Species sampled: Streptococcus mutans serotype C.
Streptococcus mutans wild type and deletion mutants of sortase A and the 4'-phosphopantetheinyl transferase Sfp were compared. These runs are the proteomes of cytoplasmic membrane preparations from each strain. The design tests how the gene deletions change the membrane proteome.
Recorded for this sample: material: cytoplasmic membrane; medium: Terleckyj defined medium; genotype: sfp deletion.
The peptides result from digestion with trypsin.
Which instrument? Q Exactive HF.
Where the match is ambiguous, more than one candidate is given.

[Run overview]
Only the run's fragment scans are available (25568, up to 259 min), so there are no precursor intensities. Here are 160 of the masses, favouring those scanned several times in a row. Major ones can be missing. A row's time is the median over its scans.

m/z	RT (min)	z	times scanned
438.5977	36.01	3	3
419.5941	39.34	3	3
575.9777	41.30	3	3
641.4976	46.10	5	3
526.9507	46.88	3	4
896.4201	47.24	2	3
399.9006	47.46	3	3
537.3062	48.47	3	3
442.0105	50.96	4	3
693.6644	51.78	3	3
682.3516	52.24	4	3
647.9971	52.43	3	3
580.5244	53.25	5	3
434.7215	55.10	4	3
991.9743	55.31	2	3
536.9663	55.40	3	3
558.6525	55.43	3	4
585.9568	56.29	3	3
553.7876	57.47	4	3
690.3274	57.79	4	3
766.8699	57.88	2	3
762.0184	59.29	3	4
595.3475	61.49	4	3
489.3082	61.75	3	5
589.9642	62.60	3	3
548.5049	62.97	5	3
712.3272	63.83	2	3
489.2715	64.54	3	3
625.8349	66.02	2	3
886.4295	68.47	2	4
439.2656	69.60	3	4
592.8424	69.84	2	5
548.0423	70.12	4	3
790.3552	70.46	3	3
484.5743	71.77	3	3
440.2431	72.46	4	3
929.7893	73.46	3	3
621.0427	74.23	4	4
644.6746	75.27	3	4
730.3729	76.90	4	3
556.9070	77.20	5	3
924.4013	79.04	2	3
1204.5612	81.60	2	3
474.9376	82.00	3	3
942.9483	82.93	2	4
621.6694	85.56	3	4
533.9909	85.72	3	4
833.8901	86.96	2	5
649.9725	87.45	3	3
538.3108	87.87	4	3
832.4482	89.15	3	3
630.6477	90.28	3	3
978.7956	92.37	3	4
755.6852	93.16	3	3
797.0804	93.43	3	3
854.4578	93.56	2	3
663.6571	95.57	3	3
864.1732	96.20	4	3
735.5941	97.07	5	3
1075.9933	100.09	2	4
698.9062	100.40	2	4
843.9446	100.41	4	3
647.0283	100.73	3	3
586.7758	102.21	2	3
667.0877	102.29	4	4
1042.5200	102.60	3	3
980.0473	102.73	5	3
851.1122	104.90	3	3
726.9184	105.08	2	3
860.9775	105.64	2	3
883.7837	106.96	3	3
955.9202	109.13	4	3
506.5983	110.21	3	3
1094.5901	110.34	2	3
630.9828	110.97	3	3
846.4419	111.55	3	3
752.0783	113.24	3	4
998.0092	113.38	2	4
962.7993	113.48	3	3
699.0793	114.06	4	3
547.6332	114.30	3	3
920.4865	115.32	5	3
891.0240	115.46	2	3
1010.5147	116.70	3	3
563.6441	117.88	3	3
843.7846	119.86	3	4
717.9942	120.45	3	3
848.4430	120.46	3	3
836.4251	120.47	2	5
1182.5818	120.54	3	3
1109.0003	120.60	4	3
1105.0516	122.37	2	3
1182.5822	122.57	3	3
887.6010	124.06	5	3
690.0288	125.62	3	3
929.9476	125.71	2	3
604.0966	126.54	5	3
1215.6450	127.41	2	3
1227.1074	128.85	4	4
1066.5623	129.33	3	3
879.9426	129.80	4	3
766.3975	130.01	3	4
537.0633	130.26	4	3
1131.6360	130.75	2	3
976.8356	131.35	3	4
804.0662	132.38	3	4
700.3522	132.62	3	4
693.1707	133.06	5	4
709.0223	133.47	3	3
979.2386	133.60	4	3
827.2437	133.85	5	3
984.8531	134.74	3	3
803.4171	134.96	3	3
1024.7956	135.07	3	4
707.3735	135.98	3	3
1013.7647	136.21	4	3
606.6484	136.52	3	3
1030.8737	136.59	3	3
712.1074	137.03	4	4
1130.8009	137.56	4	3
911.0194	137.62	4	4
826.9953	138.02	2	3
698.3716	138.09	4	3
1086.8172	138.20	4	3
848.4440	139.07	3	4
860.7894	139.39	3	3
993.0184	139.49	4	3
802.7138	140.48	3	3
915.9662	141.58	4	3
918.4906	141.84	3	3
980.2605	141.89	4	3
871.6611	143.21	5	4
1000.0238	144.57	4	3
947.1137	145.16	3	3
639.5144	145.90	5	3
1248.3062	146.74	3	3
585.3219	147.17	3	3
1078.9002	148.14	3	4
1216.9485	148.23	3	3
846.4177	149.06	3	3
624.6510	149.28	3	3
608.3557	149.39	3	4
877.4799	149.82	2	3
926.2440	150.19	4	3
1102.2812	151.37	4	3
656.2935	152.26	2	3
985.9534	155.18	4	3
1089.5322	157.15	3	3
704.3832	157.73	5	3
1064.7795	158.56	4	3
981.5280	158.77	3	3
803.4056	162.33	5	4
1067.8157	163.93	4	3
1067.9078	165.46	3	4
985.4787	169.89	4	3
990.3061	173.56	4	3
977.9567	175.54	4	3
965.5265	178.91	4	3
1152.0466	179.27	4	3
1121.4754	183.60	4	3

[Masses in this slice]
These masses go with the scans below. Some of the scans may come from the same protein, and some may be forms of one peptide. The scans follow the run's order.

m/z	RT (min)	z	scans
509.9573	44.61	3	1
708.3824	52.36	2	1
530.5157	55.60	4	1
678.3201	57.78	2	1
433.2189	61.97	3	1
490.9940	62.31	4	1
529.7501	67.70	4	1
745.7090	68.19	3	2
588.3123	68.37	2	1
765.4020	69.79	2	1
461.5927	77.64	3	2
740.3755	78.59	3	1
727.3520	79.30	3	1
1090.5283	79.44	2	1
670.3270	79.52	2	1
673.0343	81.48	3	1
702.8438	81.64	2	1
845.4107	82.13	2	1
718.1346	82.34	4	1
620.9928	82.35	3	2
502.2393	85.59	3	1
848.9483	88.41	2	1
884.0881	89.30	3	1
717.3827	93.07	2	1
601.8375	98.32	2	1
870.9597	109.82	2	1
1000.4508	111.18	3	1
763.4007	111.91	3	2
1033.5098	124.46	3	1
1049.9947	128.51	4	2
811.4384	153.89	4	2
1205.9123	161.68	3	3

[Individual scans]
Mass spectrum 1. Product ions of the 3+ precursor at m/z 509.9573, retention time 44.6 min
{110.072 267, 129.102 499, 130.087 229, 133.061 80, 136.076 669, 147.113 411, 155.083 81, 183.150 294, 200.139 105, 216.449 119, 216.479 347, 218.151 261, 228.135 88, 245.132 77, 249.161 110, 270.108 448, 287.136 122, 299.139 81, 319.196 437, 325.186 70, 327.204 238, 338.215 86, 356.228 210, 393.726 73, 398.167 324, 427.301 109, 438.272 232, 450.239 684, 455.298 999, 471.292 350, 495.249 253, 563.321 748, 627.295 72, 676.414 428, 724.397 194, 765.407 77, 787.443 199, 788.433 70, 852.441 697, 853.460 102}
Peptide matches:
1) KQVVPGDQLIMTAK (99%)
Annotation: 455.298 -> b4 | 563.321 -> y5 | 450.239 -> y4 | 129.102 -> y1-H2O | 270.108 -> internal PGD | 319.196 -> y3 | 676.414 -> y6 | 147.113 -> y1 | 398.167 -> internal PGDQ | 218.151 -> y2 | 327.204 -> internal QVV | 438.272 -> b4-NH3 | 130.087 -> y1-NH3 | 356.228 -> b3 | 787.443 -> y7-NH3 | 724.397 -> b7 | 427.301 -> a4 | 200.139 -> y2-H2O | 228.135 -> internal QV | 338.215 -> b3-H2O | 155.083 -> internal PG | 245.132 -> internal IM | 393.726 -> y7-H2O²⁺

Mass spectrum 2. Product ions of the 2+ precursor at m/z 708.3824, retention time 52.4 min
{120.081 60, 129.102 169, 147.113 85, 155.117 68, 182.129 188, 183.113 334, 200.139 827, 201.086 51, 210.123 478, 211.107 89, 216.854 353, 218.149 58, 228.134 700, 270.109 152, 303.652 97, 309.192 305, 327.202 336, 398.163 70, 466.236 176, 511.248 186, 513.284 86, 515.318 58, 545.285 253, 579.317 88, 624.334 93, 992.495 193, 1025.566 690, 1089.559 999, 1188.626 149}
Peptide matches:
1) QVVPGDQLIM(ox)TAK (99%)
Annotation: 1089.559 -> y10 | 200.139 -> a2 | 228.134 -> b2 | 1025.566 -> y10-CH4SO | 210.123 -> b2-H2O | 327.202 -> b3 | 309.192 -> b3-H2O | 545.285 -> y10²⁺ | 511.248 -> internal PGDQL | 466.236 -> y4 | 129.102 -> y1-H2O | 270.109 -> internal PGD | 1188.626 -> y11 | 624.334 -> internal PGDQLI | 211.107 -> b2-NH3 | 579.317 -> y5 | 513.284 -> y10-CH4SO²⁺ | 147.113 -> y1 | 398.163 -> internal PGDQ | 515.318 -> y5-CH4SO | 218.149 -> y2

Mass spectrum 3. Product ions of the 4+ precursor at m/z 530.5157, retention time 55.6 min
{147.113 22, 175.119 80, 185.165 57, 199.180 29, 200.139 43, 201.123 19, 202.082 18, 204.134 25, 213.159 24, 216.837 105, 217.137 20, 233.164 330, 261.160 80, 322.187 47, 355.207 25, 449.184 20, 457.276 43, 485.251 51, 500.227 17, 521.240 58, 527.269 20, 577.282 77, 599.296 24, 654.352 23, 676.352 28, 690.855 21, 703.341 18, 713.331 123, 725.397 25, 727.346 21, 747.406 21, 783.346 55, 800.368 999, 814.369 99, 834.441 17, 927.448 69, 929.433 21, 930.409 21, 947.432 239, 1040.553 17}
Peptide matches:
1) KMM(ox)GLVSQGMILSAEHADGK (45%)
2) KM(ox)MGLVSQGMILSAEHADGK (40%)
Localization is not certain.
Annotation (first sequence): 814.369 -> y8 | 577.282 -> b5 | 927.448 -> y9 | 676.352 -> b6 | 204.134 -> y2 | 147.113 -> y1 | 727.346 -> y7 | 1040.553 -> y10
Likely co-fragmented peptide: LFSNNYFR (2+, m/z 530.76): 175.119 -> y1 | 261.160 -> b2 | 322.187 -> y2 | 485.251 -> y3 | 599.296 -> y4 | 800.368 -> y6 | 947.432 -> y7

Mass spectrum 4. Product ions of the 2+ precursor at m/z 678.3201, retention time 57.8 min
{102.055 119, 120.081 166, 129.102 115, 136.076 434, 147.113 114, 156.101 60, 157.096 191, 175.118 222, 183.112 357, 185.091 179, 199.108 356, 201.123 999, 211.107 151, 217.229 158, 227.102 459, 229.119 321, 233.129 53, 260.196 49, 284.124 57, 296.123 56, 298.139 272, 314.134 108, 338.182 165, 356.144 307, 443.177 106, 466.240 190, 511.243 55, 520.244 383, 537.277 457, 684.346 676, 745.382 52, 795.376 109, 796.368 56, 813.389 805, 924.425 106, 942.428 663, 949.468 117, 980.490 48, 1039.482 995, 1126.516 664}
Peptide matches:
1) EVSPEEFAQYR via the M+1 peak (90%)
Annotation: 201.123 -> a2 | 1039.482 -> y8 | 813.389 -> y6 | 684.346 -> y5 | 1126.516 -> y9 | 942.428 -> y7 | 227.102 -> internal PE | 537.277 -> y4 | 136.076 -> immonium Y | 520.244 -> y8²⁺ | 199.108 -> internal PE-CO | 229.119 -> b2 | 356.144 -> internal PEE | 298.139 -> b3-H2O | 175.118 -> y1 | 157.096 -> internal SP-CO | 466.240 -> y3 | 185.091 -> internal SP | 120.081 -> immonium F | 338.182 -> y2 | 211.107 -> b2-H2O | 102.055 -> a1 | 795.376 -> y6-H2O | 314.134 -> internal SPE | 443.177 -> internal SPEE | 924.425 -> y7-H2O | 296.123 -> internal SPE-H2O | 796.368 -> y6-NH3 | 511.243 -> y8-H2O²⁺

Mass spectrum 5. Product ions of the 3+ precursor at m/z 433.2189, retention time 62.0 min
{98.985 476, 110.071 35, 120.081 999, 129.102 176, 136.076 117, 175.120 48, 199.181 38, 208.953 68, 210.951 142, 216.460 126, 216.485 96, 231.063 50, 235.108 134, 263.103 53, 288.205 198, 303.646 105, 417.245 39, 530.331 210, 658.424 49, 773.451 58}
Peptide matches:
1) FDDFDKLEIR (99%)
Annotation: 120.081 -> immonium F | 530.331 -> y4 | 288.205 -> y2 | 235.108 -> a2 | 773.451 -> y6 | 263.103 -> b2 | 231.063 -> internal DD | 658.424 -> y5 | 175.120 -> y1 | 417.245 -> y3

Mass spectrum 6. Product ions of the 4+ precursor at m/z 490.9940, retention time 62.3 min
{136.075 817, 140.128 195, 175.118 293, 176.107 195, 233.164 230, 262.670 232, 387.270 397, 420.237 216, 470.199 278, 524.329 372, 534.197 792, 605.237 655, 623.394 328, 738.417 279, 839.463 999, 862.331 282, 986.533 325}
Peptide matches:
1) M(ox)RDDAQEIFTDVHIVR (99%)
Annotation: 839.463 -> y7 | 534.197 -> b4 | 605.237 -> b5 | 387.270 -> y3 | 524.329 -> y4 | 623.394 -> y5 | 986.533 -> y8 | 175.118 -> y1 | 862.331 -> b7 | 738.417 -> y6 | 470.199 -> b4-CH4SO | 262.670 -> y4²⁺ | 420.237 -> y7²⁺

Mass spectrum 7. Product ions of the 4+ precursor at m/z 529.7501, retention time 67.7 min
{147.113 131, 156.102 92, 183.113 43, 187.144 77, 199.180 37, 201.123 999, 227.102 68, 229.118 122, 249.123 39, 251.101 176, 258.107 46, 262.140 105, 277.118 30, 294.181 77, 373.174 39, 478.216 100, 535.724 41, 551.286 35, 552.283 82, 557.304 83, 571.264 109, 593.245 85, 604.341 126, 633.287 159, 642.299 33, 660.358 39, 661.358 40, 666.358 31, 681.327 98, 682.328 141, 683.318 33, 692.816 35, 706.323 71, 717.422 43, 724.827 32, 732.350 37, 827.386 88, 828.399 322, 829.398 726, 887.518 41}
Peptide matches:
1) RMILM(ox)FDM(ox)PTDTAEERK (25%)
2) RM(ox)ILMFDM(ox)PTDTAEERK (10%)
Localization is not certain.
Annotation (first sequence): 201.123 -> b3²⁺ | 147.113 -> y1 | 661.358 -> b5

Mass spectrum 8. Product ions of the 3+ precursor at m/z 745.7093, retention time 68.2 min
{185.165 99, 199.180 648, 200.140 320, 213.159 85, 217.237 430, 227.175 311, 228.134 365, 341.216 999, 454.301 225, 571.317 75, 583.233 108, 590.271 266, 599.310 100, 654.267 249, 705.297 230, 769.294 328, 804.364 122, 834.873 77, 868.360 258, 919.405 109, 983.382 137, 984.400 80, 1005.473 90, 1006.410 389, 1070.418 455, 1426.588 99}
Peptide matches:
1) IINLLGGKENISDVDAC(cam)M(ox)TR (99%)
Annotation: 341.216 -> b3 | 199.180 -> a2 | 1070.418 -> y9 | 228.134 -> internal IN | 769.294 -> y6 | 200.140 -> internal IN-CO | 227.175 -> b2 | 590.271 -> y5-CH4SO | 868.360 -> y7 | 654.267 -> y5 | 705.297 -> y6-CH4SO | 454.301 -> b4 | 983.382 -> y8 | 804.364 -> y7-CH4SO | 583.233 -> y4 | 1426.588 -> y12 | 834.873 -> y15²⁺

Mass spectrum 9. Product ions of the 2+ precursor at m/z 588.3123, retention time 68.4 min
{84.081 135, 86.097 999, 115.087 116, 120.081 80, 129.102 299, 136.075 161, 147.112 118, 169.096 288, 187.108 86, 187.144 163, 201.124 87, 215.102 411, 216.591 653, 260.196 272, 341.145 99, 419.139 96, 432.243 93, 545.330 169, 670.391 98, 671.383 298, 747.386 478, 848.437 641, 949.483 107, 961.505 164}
Peptide matches:
1) VDLTSDIGDLK (99%)
Annotation: 86.097 -> immonium L/I | 848.437 -> y8 | 747.386 -> y7 | 215.102 -> b2 | 129.102 -> y1-H2O | 260.196 -> y2 | 545.330 -> y5 | 84.081 -> immonium K-NH3 | 147.112 -> y1 | 432.243 -> y4 | 187.108 -> a2

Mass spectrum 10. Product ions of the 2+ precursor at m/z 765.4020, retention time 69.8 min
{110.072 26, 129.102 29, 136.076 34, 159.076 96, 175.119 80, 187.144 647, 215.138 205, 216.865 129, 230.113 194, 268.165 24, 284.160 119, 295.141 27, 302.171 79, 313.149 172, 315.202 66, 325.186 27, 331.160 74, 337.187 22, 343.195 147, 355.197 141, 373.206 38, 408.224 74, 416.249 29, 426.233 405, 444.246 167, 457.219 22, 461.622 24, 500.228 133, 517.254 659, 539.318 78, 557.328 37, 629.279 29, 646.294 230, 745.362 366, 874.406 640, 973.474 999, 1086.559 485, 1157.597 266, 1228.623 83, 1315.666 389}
Peptide matches:
1) TISAAIVEVEPGGMR (99%)
Annotation: 973.474 -> y9 | 517.254 -> y5 | 187.144 -> a2 | 874.406 -> y8 | 1086.559 -> y10 | 426.233 -> b5-H2O | 1315.666 -> y13 | 745.362 -> y7 | 1157.597 -> y11 | 646.294 -> y6 | 215.138 -> b2 | 230.113 -> internal SAA | 444.246 -> b5 | 343.195 -> internal ISAA | 355.197 -> b4-H2O | 500.228 -> y5-NH3 | 284.160 -> b3-H2O | 159.076 -> internal SA | 1228.623 -> y12 | 175.119 -> y1 | 302.171 -> b3 | 539.318 -> b6-H2O | 373.206 -> b4 | 557.328 -> b6 | 416.249 -> a5

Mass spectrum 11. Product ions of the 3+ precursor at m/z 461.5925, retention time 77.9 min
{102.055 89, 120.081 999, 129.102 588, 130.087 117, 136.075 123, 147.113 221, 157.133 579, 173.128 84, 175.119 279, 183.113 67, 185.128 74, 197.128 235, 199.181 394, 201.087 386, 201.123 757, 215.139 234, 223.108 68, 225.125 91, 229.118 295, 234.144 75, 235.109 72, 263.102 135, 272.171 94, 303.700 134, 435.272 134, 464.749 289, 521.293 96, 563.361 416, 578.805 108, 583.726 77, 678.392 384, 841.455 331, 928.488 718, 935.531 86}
Peptide matches:
1) LLDISYDKFIR (99%)
Annotation: 120.081 -> immonium F | 201.123 -> internal IS | 928.488 -> y7 | 563.361 -> y4 | 199.181 -> a2 | 678.392 -> y5 | 841.455 -> y6 | 229.118 -> internal LD | 464.749 -> y7²⁺ | 175.119 -> y1 | 435.272 -> y3 | 136.075 -> immonium Y | 578.805 -> y9²⁺ | 521.293 -> y8²⁺ | 173.128 -> internal IS-CO | 183.113 -> internal IS-H2O

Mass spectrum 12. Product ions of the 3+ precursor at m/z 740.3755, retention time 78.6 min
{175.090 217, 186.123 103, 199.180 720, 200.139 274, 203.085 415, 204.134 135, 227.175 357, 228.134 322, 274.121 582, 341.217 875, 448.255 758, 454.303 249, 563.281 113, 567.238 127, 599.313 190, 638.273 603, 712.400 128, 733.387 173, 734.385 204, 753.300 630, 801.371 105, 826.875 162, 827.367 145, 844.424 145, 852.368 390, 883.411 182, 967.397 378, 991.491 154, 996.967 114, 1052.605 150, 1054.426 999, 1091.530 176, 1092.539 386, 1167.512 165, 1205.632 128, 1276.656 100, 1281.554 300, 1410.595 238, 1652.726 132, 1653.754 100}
Against scan 8, this peptide measures about 16.00 Da lighter. Recurring here: that scan's b2, b3 and b4. Moved by the same mass: that scan's y4 to 567.238, y5 to 638.273, y6 to 753.300, y7 to 852.368, y8 to 967.397.
Peptide matches:
1) IINLLGGKENISDVDAC(cam)MTR (99%)
Annotation: 1054.426 -> y9 | 341.217 -> b3 | 199.180 -> a2 | 753.300 -> y6 | 638.273 -> y5 | 852.368 -> y7 | 967.397 -> y8 | 227.175 -> b2 | 228.134 -> internal IN | 1281.554 -> y11 | 200.139 -> internal IN-CO | 454.303 -> b4 | 1410.595 -> y12 | 883.411 -> y16²⁺ | 1167.512 -> y10 | 826.875 -> y15²⁺ | 1052.605 -> b10 | 1652.726 -> y15 | 567.238 -> y4 | 996.967 -> y18²⁺ | 186.123 -> internal GK

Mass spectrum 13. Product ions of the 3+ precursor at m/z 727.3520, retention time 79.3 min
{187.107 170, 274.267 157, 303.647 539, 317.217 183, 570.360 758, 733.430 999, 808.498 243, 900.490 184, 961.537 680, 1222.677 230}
Peptide matches:
1) AFQANDEQTDVDIYGPVGIK (60%)
Annotation: 733.430 -> y7 | 570.360 -> y6 | 961.537 -> y9 | 317.217 -> y3

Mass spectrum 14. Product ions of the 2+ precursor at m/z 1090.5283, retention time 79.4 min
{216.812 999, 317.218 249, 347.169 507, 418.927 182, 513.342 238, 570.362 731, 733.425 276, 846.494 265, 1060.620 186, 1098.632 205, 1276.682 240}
Peptide matches:
1) AFQANDEQTDVDIYGPVGIK (90%)
Annotation: 570.362 -> y6 | 347.169 -> b3 | 733.425 -> y7 | 846.494 -> y8 | 317.218 -> y3 | 1276.682 -> y12 | 513.342 -> y5 | 1060.620 -> y10

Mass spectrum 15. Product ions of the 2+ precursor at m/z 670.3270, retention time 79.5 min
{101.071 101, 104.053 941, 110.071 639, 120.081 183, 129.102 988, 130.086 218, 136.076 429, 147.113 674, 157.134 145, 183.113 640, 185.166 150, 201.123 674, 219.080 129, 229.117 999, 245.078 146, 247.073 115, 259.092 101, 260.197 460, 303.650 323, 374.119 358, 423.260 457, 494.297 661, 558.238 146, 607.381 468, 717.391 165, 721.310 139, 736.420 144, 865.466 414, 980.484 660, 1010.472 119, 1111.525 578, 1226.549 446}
Peptide matches:
1) LDMDEEIAYIK (99%)
Annotation: 229.117 -> b2 | 129.102 -> y1-H2O | 104.053 -> immonium M | 147.113 -> y1 | 201.123 -> a2 | 494.297 -> y4 | 980.484 -> y8 | 1111.525 -> y9 | 607.381 -> y5 | 260.197 -> y2 | 423.260 -> y3 | 1226.549 -> y10 | 136.076 -> immonium Y | 865.466 -> y7 | 374.119 -> internal DEE | 130.086 -> y1-NH3 | 245.078 -> internal DE | 736.420 -> y6 | 219.080 -> internal DM-CO | 247.073 -> internal DM | 259.092 -> internal EE

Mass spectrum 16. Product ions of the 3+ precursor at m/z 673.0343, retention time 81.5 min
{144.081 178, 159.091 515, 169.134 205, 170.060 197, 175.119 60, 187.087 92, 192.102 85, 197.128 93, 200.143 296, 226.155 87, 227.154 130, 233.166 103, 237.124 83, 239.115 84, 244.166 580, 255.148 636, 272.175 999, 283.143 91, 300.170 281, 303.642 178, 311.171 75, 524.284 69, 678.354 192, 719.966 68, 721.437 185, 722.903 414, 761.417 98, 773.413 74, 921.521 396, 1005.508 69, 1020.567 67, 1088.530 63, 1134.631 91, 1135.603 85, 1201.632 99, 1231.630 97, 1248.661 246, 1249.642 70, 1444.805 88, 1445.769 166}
Peptide matches:
1) WLATTPVNNVAEHLNLPK (99%)
Annotation: 272.175 -> a2 | 244.166 -> y2 | 159.091 -> immonium W | 722.903 -> y13²⁺ | 921.521 -> y8 | 300.170 -> b2 | 1248.661 -> y11 | 169.134 -> internal PV-CO | 721.437 -> y6 | 1231.630 -> y11-NH3 | 197.128 -> internal PV | 1134.631 -> y10 | 1444.805 -> y13 | 226.155 -> y2-H2O | 311.171 -> internal PVN | 773.413 -> y14²⁺ | 524.284 -> internal PVNNV | 1020.567 -> y9

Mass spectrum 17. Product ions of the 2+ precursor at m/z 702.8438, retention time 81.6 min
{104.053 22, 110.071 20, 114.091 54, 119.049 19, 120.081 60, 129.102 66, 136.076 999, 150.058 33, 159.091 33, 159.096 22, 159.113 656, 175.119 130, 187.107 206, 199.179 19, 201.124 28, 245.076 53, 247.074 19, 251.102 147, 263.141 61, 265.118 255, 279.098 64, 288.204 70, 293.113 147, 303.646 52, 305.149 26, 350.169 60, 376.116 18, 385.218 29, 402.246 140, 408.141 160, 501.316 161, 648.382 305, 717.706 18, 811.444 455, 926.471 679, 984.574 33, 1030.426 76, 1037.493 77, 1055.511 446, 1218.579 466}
Peptide matches:
1) SVYEDYFVNIR (99%)
Annotation: 136.076 -> immonium Y | 926.471 -> y7 | 159.113 -> a2 | 1218.579 -> y9 | 811.444 -> y6 | 1055.511 -> y8 | 648.382 -> y5 | 265.118 -> internal YE-CO | 187.107 -> b2 | 501.316 -> y4 | 408.141 -> internal YED | 251.102 -> internal DY-CO | 293.113 -> internal YE | 402.246 -> y3 | 175.119 -> y1 | 1037.493 -> y8-H2O | 288.204 -> y2 | 279.098 -> internal DY | 263.141 -> internal VY | 120.081 -> immonium F | 350.169 -> b3 | 245.076 -> internal ED | 385.218 -> y3-NH3

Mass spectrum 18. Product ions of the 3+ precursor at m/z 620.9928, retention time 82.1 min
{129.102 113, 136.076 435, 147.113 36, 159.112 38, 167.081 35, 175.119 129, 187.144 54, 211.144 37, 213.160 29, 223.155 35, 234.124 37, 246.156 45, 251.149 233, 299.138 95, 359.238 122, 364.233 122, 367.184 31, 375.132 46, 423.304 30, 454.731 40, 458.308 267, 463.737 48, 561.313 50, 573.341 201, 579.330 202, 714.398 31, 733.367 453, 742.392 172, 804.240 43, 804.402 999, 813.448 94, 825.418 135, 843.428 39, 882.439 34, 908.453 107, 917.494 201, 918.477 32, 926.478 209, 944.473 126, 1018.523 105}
Peptide matches:
1) LHIGSAYTTIAC(cam)DVLAR (99%)
Annotation: 804.402 -> y7 | 733.367 -> y6 | 136.076 -> immonium Y | 458.308 -> y4 | 251.149 -> b2 | 926.478 -> b9-H2O | 579.330 -> b6 | 573.341 -> y5 | 917.494 -> y8 | 742.392 -> b7 | 825.418 -> b8-H2O | 175.119 -> y1 | 944.473 -> b9 | 359.238 -> y3 | 364.233 -> b3 | 1018.523 -> y9 | 561.313 -> b6-H2O | 463.737 -> b9-H2O²⁺ | 375.132 -> internal C(cam)DV | 246.156 -> y2 | 843.428 -> b8 | 223.155 -> a2 | 367.184 -> y6²⁺ | 213.160 -> internal VL

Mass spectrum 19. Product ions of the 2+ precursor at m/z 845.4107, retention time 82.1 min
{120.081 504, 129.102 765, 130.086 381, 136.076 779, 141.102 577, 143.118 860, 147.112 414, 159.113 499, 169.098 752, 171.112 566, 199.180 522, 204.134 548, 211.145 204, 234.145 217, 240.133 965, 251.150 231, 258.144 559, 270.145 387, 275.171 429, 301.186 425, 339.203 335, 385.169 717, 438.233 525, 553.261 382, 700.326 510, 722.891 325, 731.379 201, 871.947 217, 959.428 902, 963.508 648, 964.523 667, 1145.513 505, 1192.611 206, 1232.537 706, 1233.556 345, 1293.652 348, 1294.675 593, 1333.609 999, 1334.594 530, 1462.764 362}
Peptide matches:
1) GISVTSSVMQFDYAGK (99%)
Annotation: 1333.609 -> y12 | 240.133 -> b3-H2O | 959.428 -> y8 | 143.118 -> a2 | 136.076 -> immonium Y | 129.102 -> y1-H2O | 171.112 -> b2 | 258.144 -> b3 | 204.134 -> y2 | 438.233 -> y4 | 700.326 -> y6 | 1145.513 -> y10 | 120.081 -> immonium F | 275.171 -> y3 | 147.112 -> y1 | 553.261 -> y5 | 130.086 -> y1-NH3 | 339.203 -> b4-H2O

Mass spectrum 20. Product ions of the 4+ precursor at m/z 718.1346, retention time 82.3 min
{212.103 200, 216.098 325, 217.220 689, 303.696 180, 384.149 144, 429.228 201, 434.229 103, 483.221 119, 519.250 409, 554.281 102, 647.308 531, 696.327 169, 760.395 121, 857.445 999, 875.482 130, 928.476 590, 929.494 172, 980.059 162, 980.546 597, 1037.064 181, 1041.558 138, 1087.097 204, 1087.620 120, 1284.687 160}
Peptide matches:
1) TNPNGDVVNPLTLHLDKIAPIQSEAGR (90%)
Annotation: 857.445 -> y8 | 928.476 -> y9 | 647.308 -> y6 | 519.250 -> y5 | 216.098 -> b2 | 429.228 -> y8²⁺ | 212.103 -> internal NP | 1037.064 -> y19²⁺ | 980.059 -> y18²⁺ | 1284.687 -> y12 | 384.149 -> internal PNGD | 1041.558 -> y10 | 760.395 -> y7 | 483.221 -> internal PNGDV

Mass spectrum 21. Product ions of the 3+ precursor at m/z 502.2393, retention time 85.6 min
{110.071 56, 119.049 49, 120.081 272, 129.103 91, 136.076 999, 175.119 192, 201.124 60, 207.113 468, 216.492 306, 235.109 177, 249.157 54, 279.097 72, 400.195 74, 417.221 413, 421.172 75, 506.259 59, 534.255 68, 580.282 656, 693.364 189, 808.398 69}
Peptide matches:
1) SFEGLYDLYNQR (99%)
Annotation: 136.076 -> immonium Y | 580.282 -> y4 | 207.113 -> a2 | 417.221 -> y3 | 120.081 -> immonium F | 175.119 -> y1 | 693.364 -> y5 | 235.109 -> b2 | 421.172 -> b4 | 400.195 -> y3-NH3 | 279.097 -> internal YD | 808.398 -> y6 | 534.255 -> b5 | 506.259 -> a5

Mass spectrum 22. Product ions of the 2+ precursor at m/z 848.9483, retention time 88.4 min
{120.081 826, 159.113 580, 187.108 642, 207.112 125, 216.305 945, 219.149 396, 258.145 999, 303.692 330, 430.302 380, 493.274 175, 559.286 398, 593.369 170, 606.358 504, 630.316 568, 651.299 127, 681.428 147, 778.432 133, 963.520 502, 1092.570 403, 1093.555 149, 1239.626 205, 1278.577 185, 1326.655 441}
Peptide matches:
1) SVALSFEGQNAYGLLK (99%)
Annotation: 258.145 -> b3 | 120.081 -> immonium F | 187.108 -> b2 | 159.113 -> a2 | 963.520 -> y9 | 1326.655 -> y12 | 1092.570 -> y10 | 430.302 -> y4 | 1239.626 -> y11 | 593.369 -> y5 | 778.432 -> y7

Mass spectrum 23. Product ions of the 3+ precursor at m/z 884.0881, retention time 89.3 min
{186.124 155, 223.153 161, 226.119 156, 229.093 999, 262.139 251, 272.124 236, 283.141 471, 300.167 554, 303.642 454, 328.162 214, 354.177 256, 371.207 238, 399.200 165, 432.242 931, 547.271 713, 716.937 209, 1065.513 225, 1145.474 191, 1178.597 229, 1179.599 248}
Peptide matches: no confident match

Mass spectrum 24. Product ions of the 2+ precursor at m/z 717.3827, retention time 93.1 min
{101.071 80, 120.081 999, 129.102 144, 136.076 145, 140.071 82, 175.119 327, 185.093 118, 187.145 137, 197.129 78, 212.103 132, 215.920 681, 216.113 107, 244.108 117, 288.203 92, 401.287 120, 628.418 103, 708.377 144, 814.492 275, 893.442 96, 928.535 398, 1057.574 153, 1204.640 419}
Peptide matches:
1) QTFENWNLLIR (99%)
Annotation: 120.081 -> immonium F | 1204.640 -> y9 | 928.535 -> y7 | 175.119 -> y1 | 814.492 -> y6 | 1057.574 -> y8 | 708.377 -> precursor-H2O²⁺ | 212.103 -> b2-H2O | 401.287 -> y3 | 628.418 -> y5 | 288.203 -> y2 | 101.071 -> a1

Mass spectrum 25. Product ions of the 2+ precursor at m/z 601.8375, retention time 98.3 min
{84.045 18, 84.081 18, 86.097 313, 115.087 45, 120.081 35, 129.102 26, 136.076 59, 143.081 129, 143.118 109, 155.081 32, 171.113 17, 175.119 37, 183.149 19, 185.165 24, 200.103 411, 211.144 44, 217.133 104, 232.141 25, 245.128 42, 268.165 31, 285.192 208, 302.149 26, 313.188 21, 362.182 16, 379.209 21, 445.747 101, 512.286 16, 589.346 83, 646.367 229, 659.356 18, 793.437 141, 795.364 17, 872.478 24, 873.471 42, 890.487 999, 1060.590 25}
Peptide matches:
1) AAGLPFGPLFGR (99%)
Annotation: 890.487 -> y8 | 200.103 -> b3 | 86.097 -> immonium L/I | 646.367 -> y6 | 285.192 -> a4 | 793.437 -> y7 | 143.081 -> b2 | 143.118 -> internal GL-CO | 217.133 -> internal PF-CO | 445.747 -> y8²⁺ | 589.346 -> y5 | 115.087 -> a2 | 211.144 -> internal LP | 245.128 -> internal PF | 175.119 -> y1 | 120.081 -> immonium F | 155.081 -> internal GP | 268.165 -> internal GLP | 302.149 -> internal PFG | 232.141 -> y2 | 1060.590 -> y10 | 379.209 -> y3 | 313.188 -> b4 | 183.149 -> internal LP-CO | 659.356 -> internal PFGPLF | 171.113 -> internal GL | 512.286 -> internal PFGPL | 362.182 -> y3-NH3

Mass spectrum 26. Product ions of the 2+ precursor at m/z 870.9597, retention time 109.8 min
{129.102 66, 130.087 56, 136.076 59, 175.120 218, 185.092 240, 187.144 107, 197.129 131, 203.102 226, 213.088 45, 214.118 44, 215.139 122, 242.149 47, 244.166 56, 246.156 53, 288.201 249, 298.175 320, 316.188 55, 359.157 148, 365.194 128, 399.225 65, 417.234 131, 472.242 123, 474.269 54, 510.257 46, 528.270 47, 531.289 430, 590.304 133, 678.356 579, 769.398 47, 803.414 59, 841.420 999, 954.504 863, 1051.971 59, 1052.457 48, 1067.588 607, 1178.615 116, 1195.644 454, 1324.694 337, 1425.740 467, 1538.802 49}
Peptide matches:
1) TTITEQLLYFGGEIR (99%)
Annotation: 841.420 -> y7 | 954.504 -> y8 | 1067.588 -> y9 | 678.356 -> y6 | 1425.740 -> y12 | 1195.644 -> y10 | 531.289 -> y5 | 1324.694 -> b12 | 298.175 -> b3-H2O | 288.201 -> y2 | 185.092 -> b2-H2O | 203.102 -> b2 | 175.120 -> y1 | 359.157 -> internal TEQ | 197.129 -> internal TI-H2O | 417.234 -> b4 | 472.242 -> internal ITEQ | 215.139 -> internal TI | 1178.615 -> y10-NH3 | 187.144 -> internal TI-CO | 399.225 -> b4-H2O | 136.076 -> immonium Y | 316.188 -> b3 | 474.269 -> y4 | 1538.802 -> y13 | 528.270 -> b5-H2O | 242.149 -> internal QL

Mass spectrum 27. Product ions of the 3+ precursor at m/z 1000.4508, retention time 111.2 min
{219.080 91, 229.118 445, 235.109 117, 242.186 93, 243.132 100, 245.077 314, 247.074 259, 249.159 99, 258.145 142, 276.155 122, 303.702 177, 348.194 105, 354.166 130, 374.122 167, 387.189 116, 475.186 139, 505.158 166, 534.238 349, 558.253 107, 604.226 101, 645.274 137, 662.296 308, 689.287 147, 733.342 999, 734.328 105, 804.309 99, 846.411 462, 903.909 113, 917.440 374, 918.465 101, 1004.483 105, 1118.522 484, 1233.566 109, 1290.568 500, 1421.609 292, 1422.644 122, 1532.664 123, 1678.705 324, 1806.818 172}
Peptide matches:
1) LDMDEEIAYIKEQMGDNSAIAQEEEK (99%)
Annotation: 733.342 -> y6 | 1290.568 -> y12 | 1118.522 -> y10 | 846.411 -> y7 | 229.118 -> b2 | 917.440 -> y8 | 534.238 -> y4 | 1678.705 -> y15 | 245.077 -> internal DE | 662.296 -> y5 | 1421.609 -> y13 | 247.074 -> internal DM | 1806.818 -> y16 | 505.158 -> internal MDEE | 258.145 -> y2-H2O | 475.186 -> b4 | 645.274 -> y5-NH3 | 1532.664 -> y14-NH3 | 276.155 -> y2 | 387.189 -> y3-H2O | 903.909 -> y16²⁺ | 1233.566 -> y11 | 1004.483 -> y9 | 604.226 -> b5 | 243.132 -> internal EI | 242.186 -> internal IK | 219.080 -> internal DM-CO

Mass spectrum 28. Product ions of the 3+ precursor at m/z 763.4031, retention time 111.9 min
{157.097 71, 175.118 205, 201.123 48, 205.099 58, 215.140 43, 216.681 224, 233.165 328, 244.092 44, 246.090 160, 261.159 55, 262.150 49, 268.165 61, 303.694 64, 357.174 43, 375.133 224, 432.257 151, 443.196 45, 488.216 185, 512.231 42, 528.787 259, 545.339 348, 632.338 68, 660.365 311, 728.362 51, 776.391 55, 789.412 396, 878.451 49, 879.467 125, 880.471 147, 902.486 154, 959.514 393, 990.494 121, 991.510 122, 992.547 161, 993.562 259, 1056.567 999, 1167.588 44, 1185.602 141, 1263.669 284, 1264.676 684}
Peptide matches:
1) MNEIIKNFIEPGLEDLAVSR (99%)
Annotation: 1056.567 -> y10 | 789.412 -> y7 | 959.514 -> y9 | 545.339 -> y5 | 233.165 -> internal FI-CO | 660.365 -> y6 | 528.787 -> y10²⁺ | 375.133 -> b3 | 175.118 -> y1 | 488.216 -> b4 | 246.090 -> b2 | 902.486 -> y8 | 432.257 -> y4 | 1185.602 -> y11 | 268.165 -> internal PGL | 261.159 -> internal FI | 262.150 -> y2 | 1167.588 -> y11-H2O | 244.092 -> internal NE | 357.174 -> internal NEI | 512.231 -> internal PGLED

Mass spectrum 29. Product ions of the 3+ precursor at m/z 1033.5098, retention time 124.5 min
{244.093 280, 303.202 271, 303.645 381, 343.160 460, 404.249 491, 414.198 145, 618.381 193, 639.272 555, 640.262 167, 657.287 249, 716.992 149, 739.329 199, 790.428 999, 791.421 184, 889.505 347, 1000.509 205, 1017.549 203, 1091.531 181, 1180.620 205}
Peptide matches:
1) ENVENAVAGDIIGVYDTGTYQVGDTLTVGK (90%)
Annotation: 790.428 -> y8 | 639.272 -> b6-H2O | 404.249 -> y4 | 343.160 -> b3 | 889.505 -> y9 | 244.093 -> b2 | 303.202 -> y3 | 657.287 -> b6 | 1180.620 -> y11 | 1017.549 -> y10 | 739.329 -> b7-NH3 | 618.381 -> y6 | 640.262 -> b6-NH3 | 414.198 -> internal VENA

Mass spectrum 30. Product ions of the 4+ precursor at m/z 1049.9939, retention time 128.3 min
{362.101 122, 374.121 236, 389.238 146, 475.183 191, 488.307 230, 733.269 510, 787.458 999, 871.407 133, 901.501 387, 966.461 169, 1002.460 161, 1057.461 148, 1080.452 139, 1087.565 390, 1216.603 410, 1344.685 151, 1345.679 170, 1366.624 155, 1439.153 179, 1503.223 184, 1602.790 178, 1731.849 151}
Peptide matches:
1) LDMDEEIAYIKEQMGDNSAIAQEEEKEWNPTTVELK (90%)
Annotation: 787.458 -> y7 | 733.269 -> b6 | 1216.603 -> y10 | 1087.565 -> y9 | 901.501 -> y8 | 374.121 -> internal DEE | 488.307 -> y4 | 475.183 -> b4 | 1602.790 -> y13 | 1731.849 -> y14 | 389.238 -> y3 | 1080.452 -> b9 | 362.101 -> internal DMD

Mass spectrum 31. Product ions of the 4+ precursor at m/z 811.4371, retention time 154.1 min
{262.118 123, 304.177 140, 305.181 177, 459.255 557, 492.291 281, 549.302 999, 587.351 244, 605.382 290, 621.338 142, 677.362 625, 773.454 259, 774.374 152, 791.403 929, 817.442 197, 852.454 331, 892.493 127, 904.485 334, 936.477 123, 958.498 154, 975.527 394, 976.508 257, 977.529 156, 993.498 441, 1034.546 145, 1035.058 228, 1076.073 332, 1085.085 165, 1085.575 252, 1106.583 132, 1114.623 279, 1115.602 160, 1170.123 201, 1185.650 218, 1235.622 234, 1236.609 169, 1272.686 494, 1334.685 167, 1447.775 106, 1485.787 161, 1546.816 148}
Peptide matches:
1) HALGLLTDDGLEVLVHVGLDTVALNGAPFSAK (99%)
Annotation: 549.302 -> y5 | 791.403 -> y8 | 677.362 -> y7 | 993.498 -> b10 | 975.527 -> y10 | 904.485 -> y9 | 1076.073 -> b21-H2O²⁺ | 605.382 -> b6 | 492.291 -> b5 | 1235.622 -> b12 | 1170.123 -> b23²⁺ | 305.181 -> y3 | 1334.685 -> b13 | 1085.085 -> b21²⁺ | 958.498 -> y10-NH3 | 774.374 -> y8-NH3 | 1034.546 -> b20²⁺ | 304.177 -> b3-H2O | 1106.583 -> b11 | 936.477 -> b9 | 1447.775 -> b14

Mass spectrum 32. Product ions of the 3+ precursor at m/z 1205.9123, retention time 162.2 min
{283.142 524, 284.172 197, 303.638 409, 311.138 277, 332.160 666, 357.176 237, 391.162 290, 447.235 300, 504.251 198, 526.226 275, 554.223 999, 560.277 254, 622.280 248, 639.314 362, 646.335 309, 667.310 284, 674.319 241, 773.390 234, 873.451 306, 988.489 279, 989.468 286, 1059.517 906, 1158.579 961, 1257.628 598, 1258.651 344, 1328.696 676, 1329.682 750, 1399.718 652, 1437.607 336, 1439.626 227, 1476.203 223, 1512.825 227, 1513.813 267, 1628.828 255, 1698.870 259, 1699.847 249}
Peptide matches:
1) YFGGEIPAYVENVTDFDADLAAVVADNLAQYHK (90%)
Annotation: 554.223 -> b5 | 1158.579 -> y10 | 1059.517 -> y9 | 1328.696 -> y12 | 332.160 -> internal PAY | 1399.718 -> y13 | 283.142 -> a2 | 639.314 -> a6 | 646.335 -> y5 | 873.451 -> y7 | 447.235 -> y3 | 391.162 -> internal FGGE | 667.310 -> b6 | 988.489 -> y8 | 311.138 -> b2 | 526.226 -> a5 | 1698.870 -> y16 | 357.176 -> internal GGEI | 1512.825 -> y14 | 284.172 -> y2

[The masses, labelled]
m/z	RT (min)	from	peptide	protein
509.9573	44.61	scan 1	KQVVPGDQLIMTAK	fabZ
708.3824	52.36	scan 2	QVVPGDQLIM(ox)TAK	fabZ
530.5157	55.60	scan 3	KMM(ox)GLVSQGMILSAEHADGK (site uncertain)	metS
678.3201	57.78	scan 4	EVSPEEFAQYR via the M+1 peak	clp
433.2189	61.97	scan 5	FDDFDKLEIR	metS
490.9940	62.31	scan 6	M(ox)RDDAQEIFTDVHIVR	rnz
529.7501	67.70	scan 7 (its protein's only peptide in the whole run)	RMILM(ox)FDM(ox)PTDTAEERK (only a guess)	cas2, if the peptide is right (rests on one peptide)
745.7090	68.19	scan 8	IINLLGGKENISDVDAC(cam)M(ox)TR	PTS transporter subunit EIIC (A0AAX1K1K8)
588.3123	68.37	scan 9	VDLTSDIGDLK	Efflux RND transporter periplasmic adaptor subunit (A0AAX1K4G5)
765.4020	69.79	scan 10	TISAAIVEVEPGGMR	Cupin type-1 domain-containing protein (Q8DWC5)
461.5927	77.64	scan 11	LLDISYDKFIR	metS
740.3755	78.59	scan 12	IINLLGGKENISDVDAC(cam)MTR	PTS transporter subunit EIIC (A0AAX1K1K8)
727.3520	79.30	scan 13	AFQANDEQTDVDIYGPVGIK (uncertain)	rnz, if the peptide is right
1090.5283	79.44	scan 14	AFQANDEQTDVDIYGPVGIK	rnz
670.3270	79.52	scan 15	LDMDEEIAYIK	metS
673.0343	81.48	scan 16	WLATTPVNNVAEHLNLPK	Cupin type-1 domain-containing protein (Q8DWC5)
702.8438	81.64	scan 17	SVYEDYFVNIR	secY
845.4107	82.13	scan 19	GISVTSSVMQFDYAGK	prfC
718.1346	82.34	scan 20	TNPNGDVVNPLTLHLDKIAPIQSEAGR	Cupin type-1 domain-containing protein (Q8DWC5)
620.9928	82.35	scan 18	LHIGSAYTTIAC(cam)DVLAR	metS
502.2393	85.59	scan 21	SFEGLYDLYNQR	prfC
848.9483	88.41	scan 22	SVALSFEGQNAYGLLK	a variant or close relative of prfB
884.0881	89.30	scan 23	unlabelled	-
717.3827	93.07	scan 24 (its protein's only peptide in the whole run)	QTFENWNLLIR	rgpB (rests on one peptide)
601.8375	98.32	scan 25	AAGLPFGPLFGR	rnz
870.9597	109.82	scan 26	TTITEQLLYFGGEIR	prfC
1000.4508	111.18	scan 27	LDMDEEIAYIKEQMGDNSAIAQEEEK	metS
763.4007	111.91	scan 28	MNEIIKNFIEPGLEDLAVSR	metS
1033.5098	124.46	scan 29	ENVENAVAGDIIGVYDTGTYQVGDTLTVGK	prfC
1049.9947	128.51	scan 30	LDMDEEIAYIKEQMGDNSAIAQEEEKEWNPTTVELK	metS
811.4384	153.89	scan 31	HALGLLTDDGLEVLVHVGLDTVALNGAPFSAK	PTS transporter subunit EIIC (A0AAX1K1K8)
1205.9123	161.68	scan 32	YFGGEIPAYVENVTDFDADLAAVVADNLAQYHK	metS

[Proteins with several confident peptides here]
- Scans 1 and 2: 2 peptides of 3-hydroxyacyl-[acyl-carrier-protein] dehydratase FabZ (fabZ, A0AAX1K2D6). These scans cover residues 94-107 of its 140 residues.
- Scans 3, 5, 11, 15, 18, 27, 28, 30 and 32: 9 peptides of Methionine--tRNA ligase (metS, Q8DSW8). These scans cover residues 20-36, 86-96, 199-218, 380-412, 521-556, 564-573 and 633-652 of its 669 residues.
- Scans 6, 14 and 25: 3 peptides of Ribonuclease Z (rnz, Q8DT90). These scans cover residues 80-99, 170-181 and 287-302 of its 309 residues. Scan 13 may belong here too.
- Scans 8, 12 and 31: 2 peptides of PTS transporter subunit EIIC (IGS65_007030, A0AAX1K1K8). These scans cover residues 482-501 and 636-667 of its 729 residues.
- Scans 10, 16 and 20: 3 peptides of Cupin type-1 domain-containing protein (SMU_139, Q8DWC5). These scans cover residues 217-243, 257-271 and 349-366 of its 394 residues.
- Scans 19, 21, 26 and 29: 4 peptides of Peptide chain release factor 3 (prfC, Q8DV91). These scans cover residues 24-38, 64-79, 175-186 and 343-372 of its 514 residues.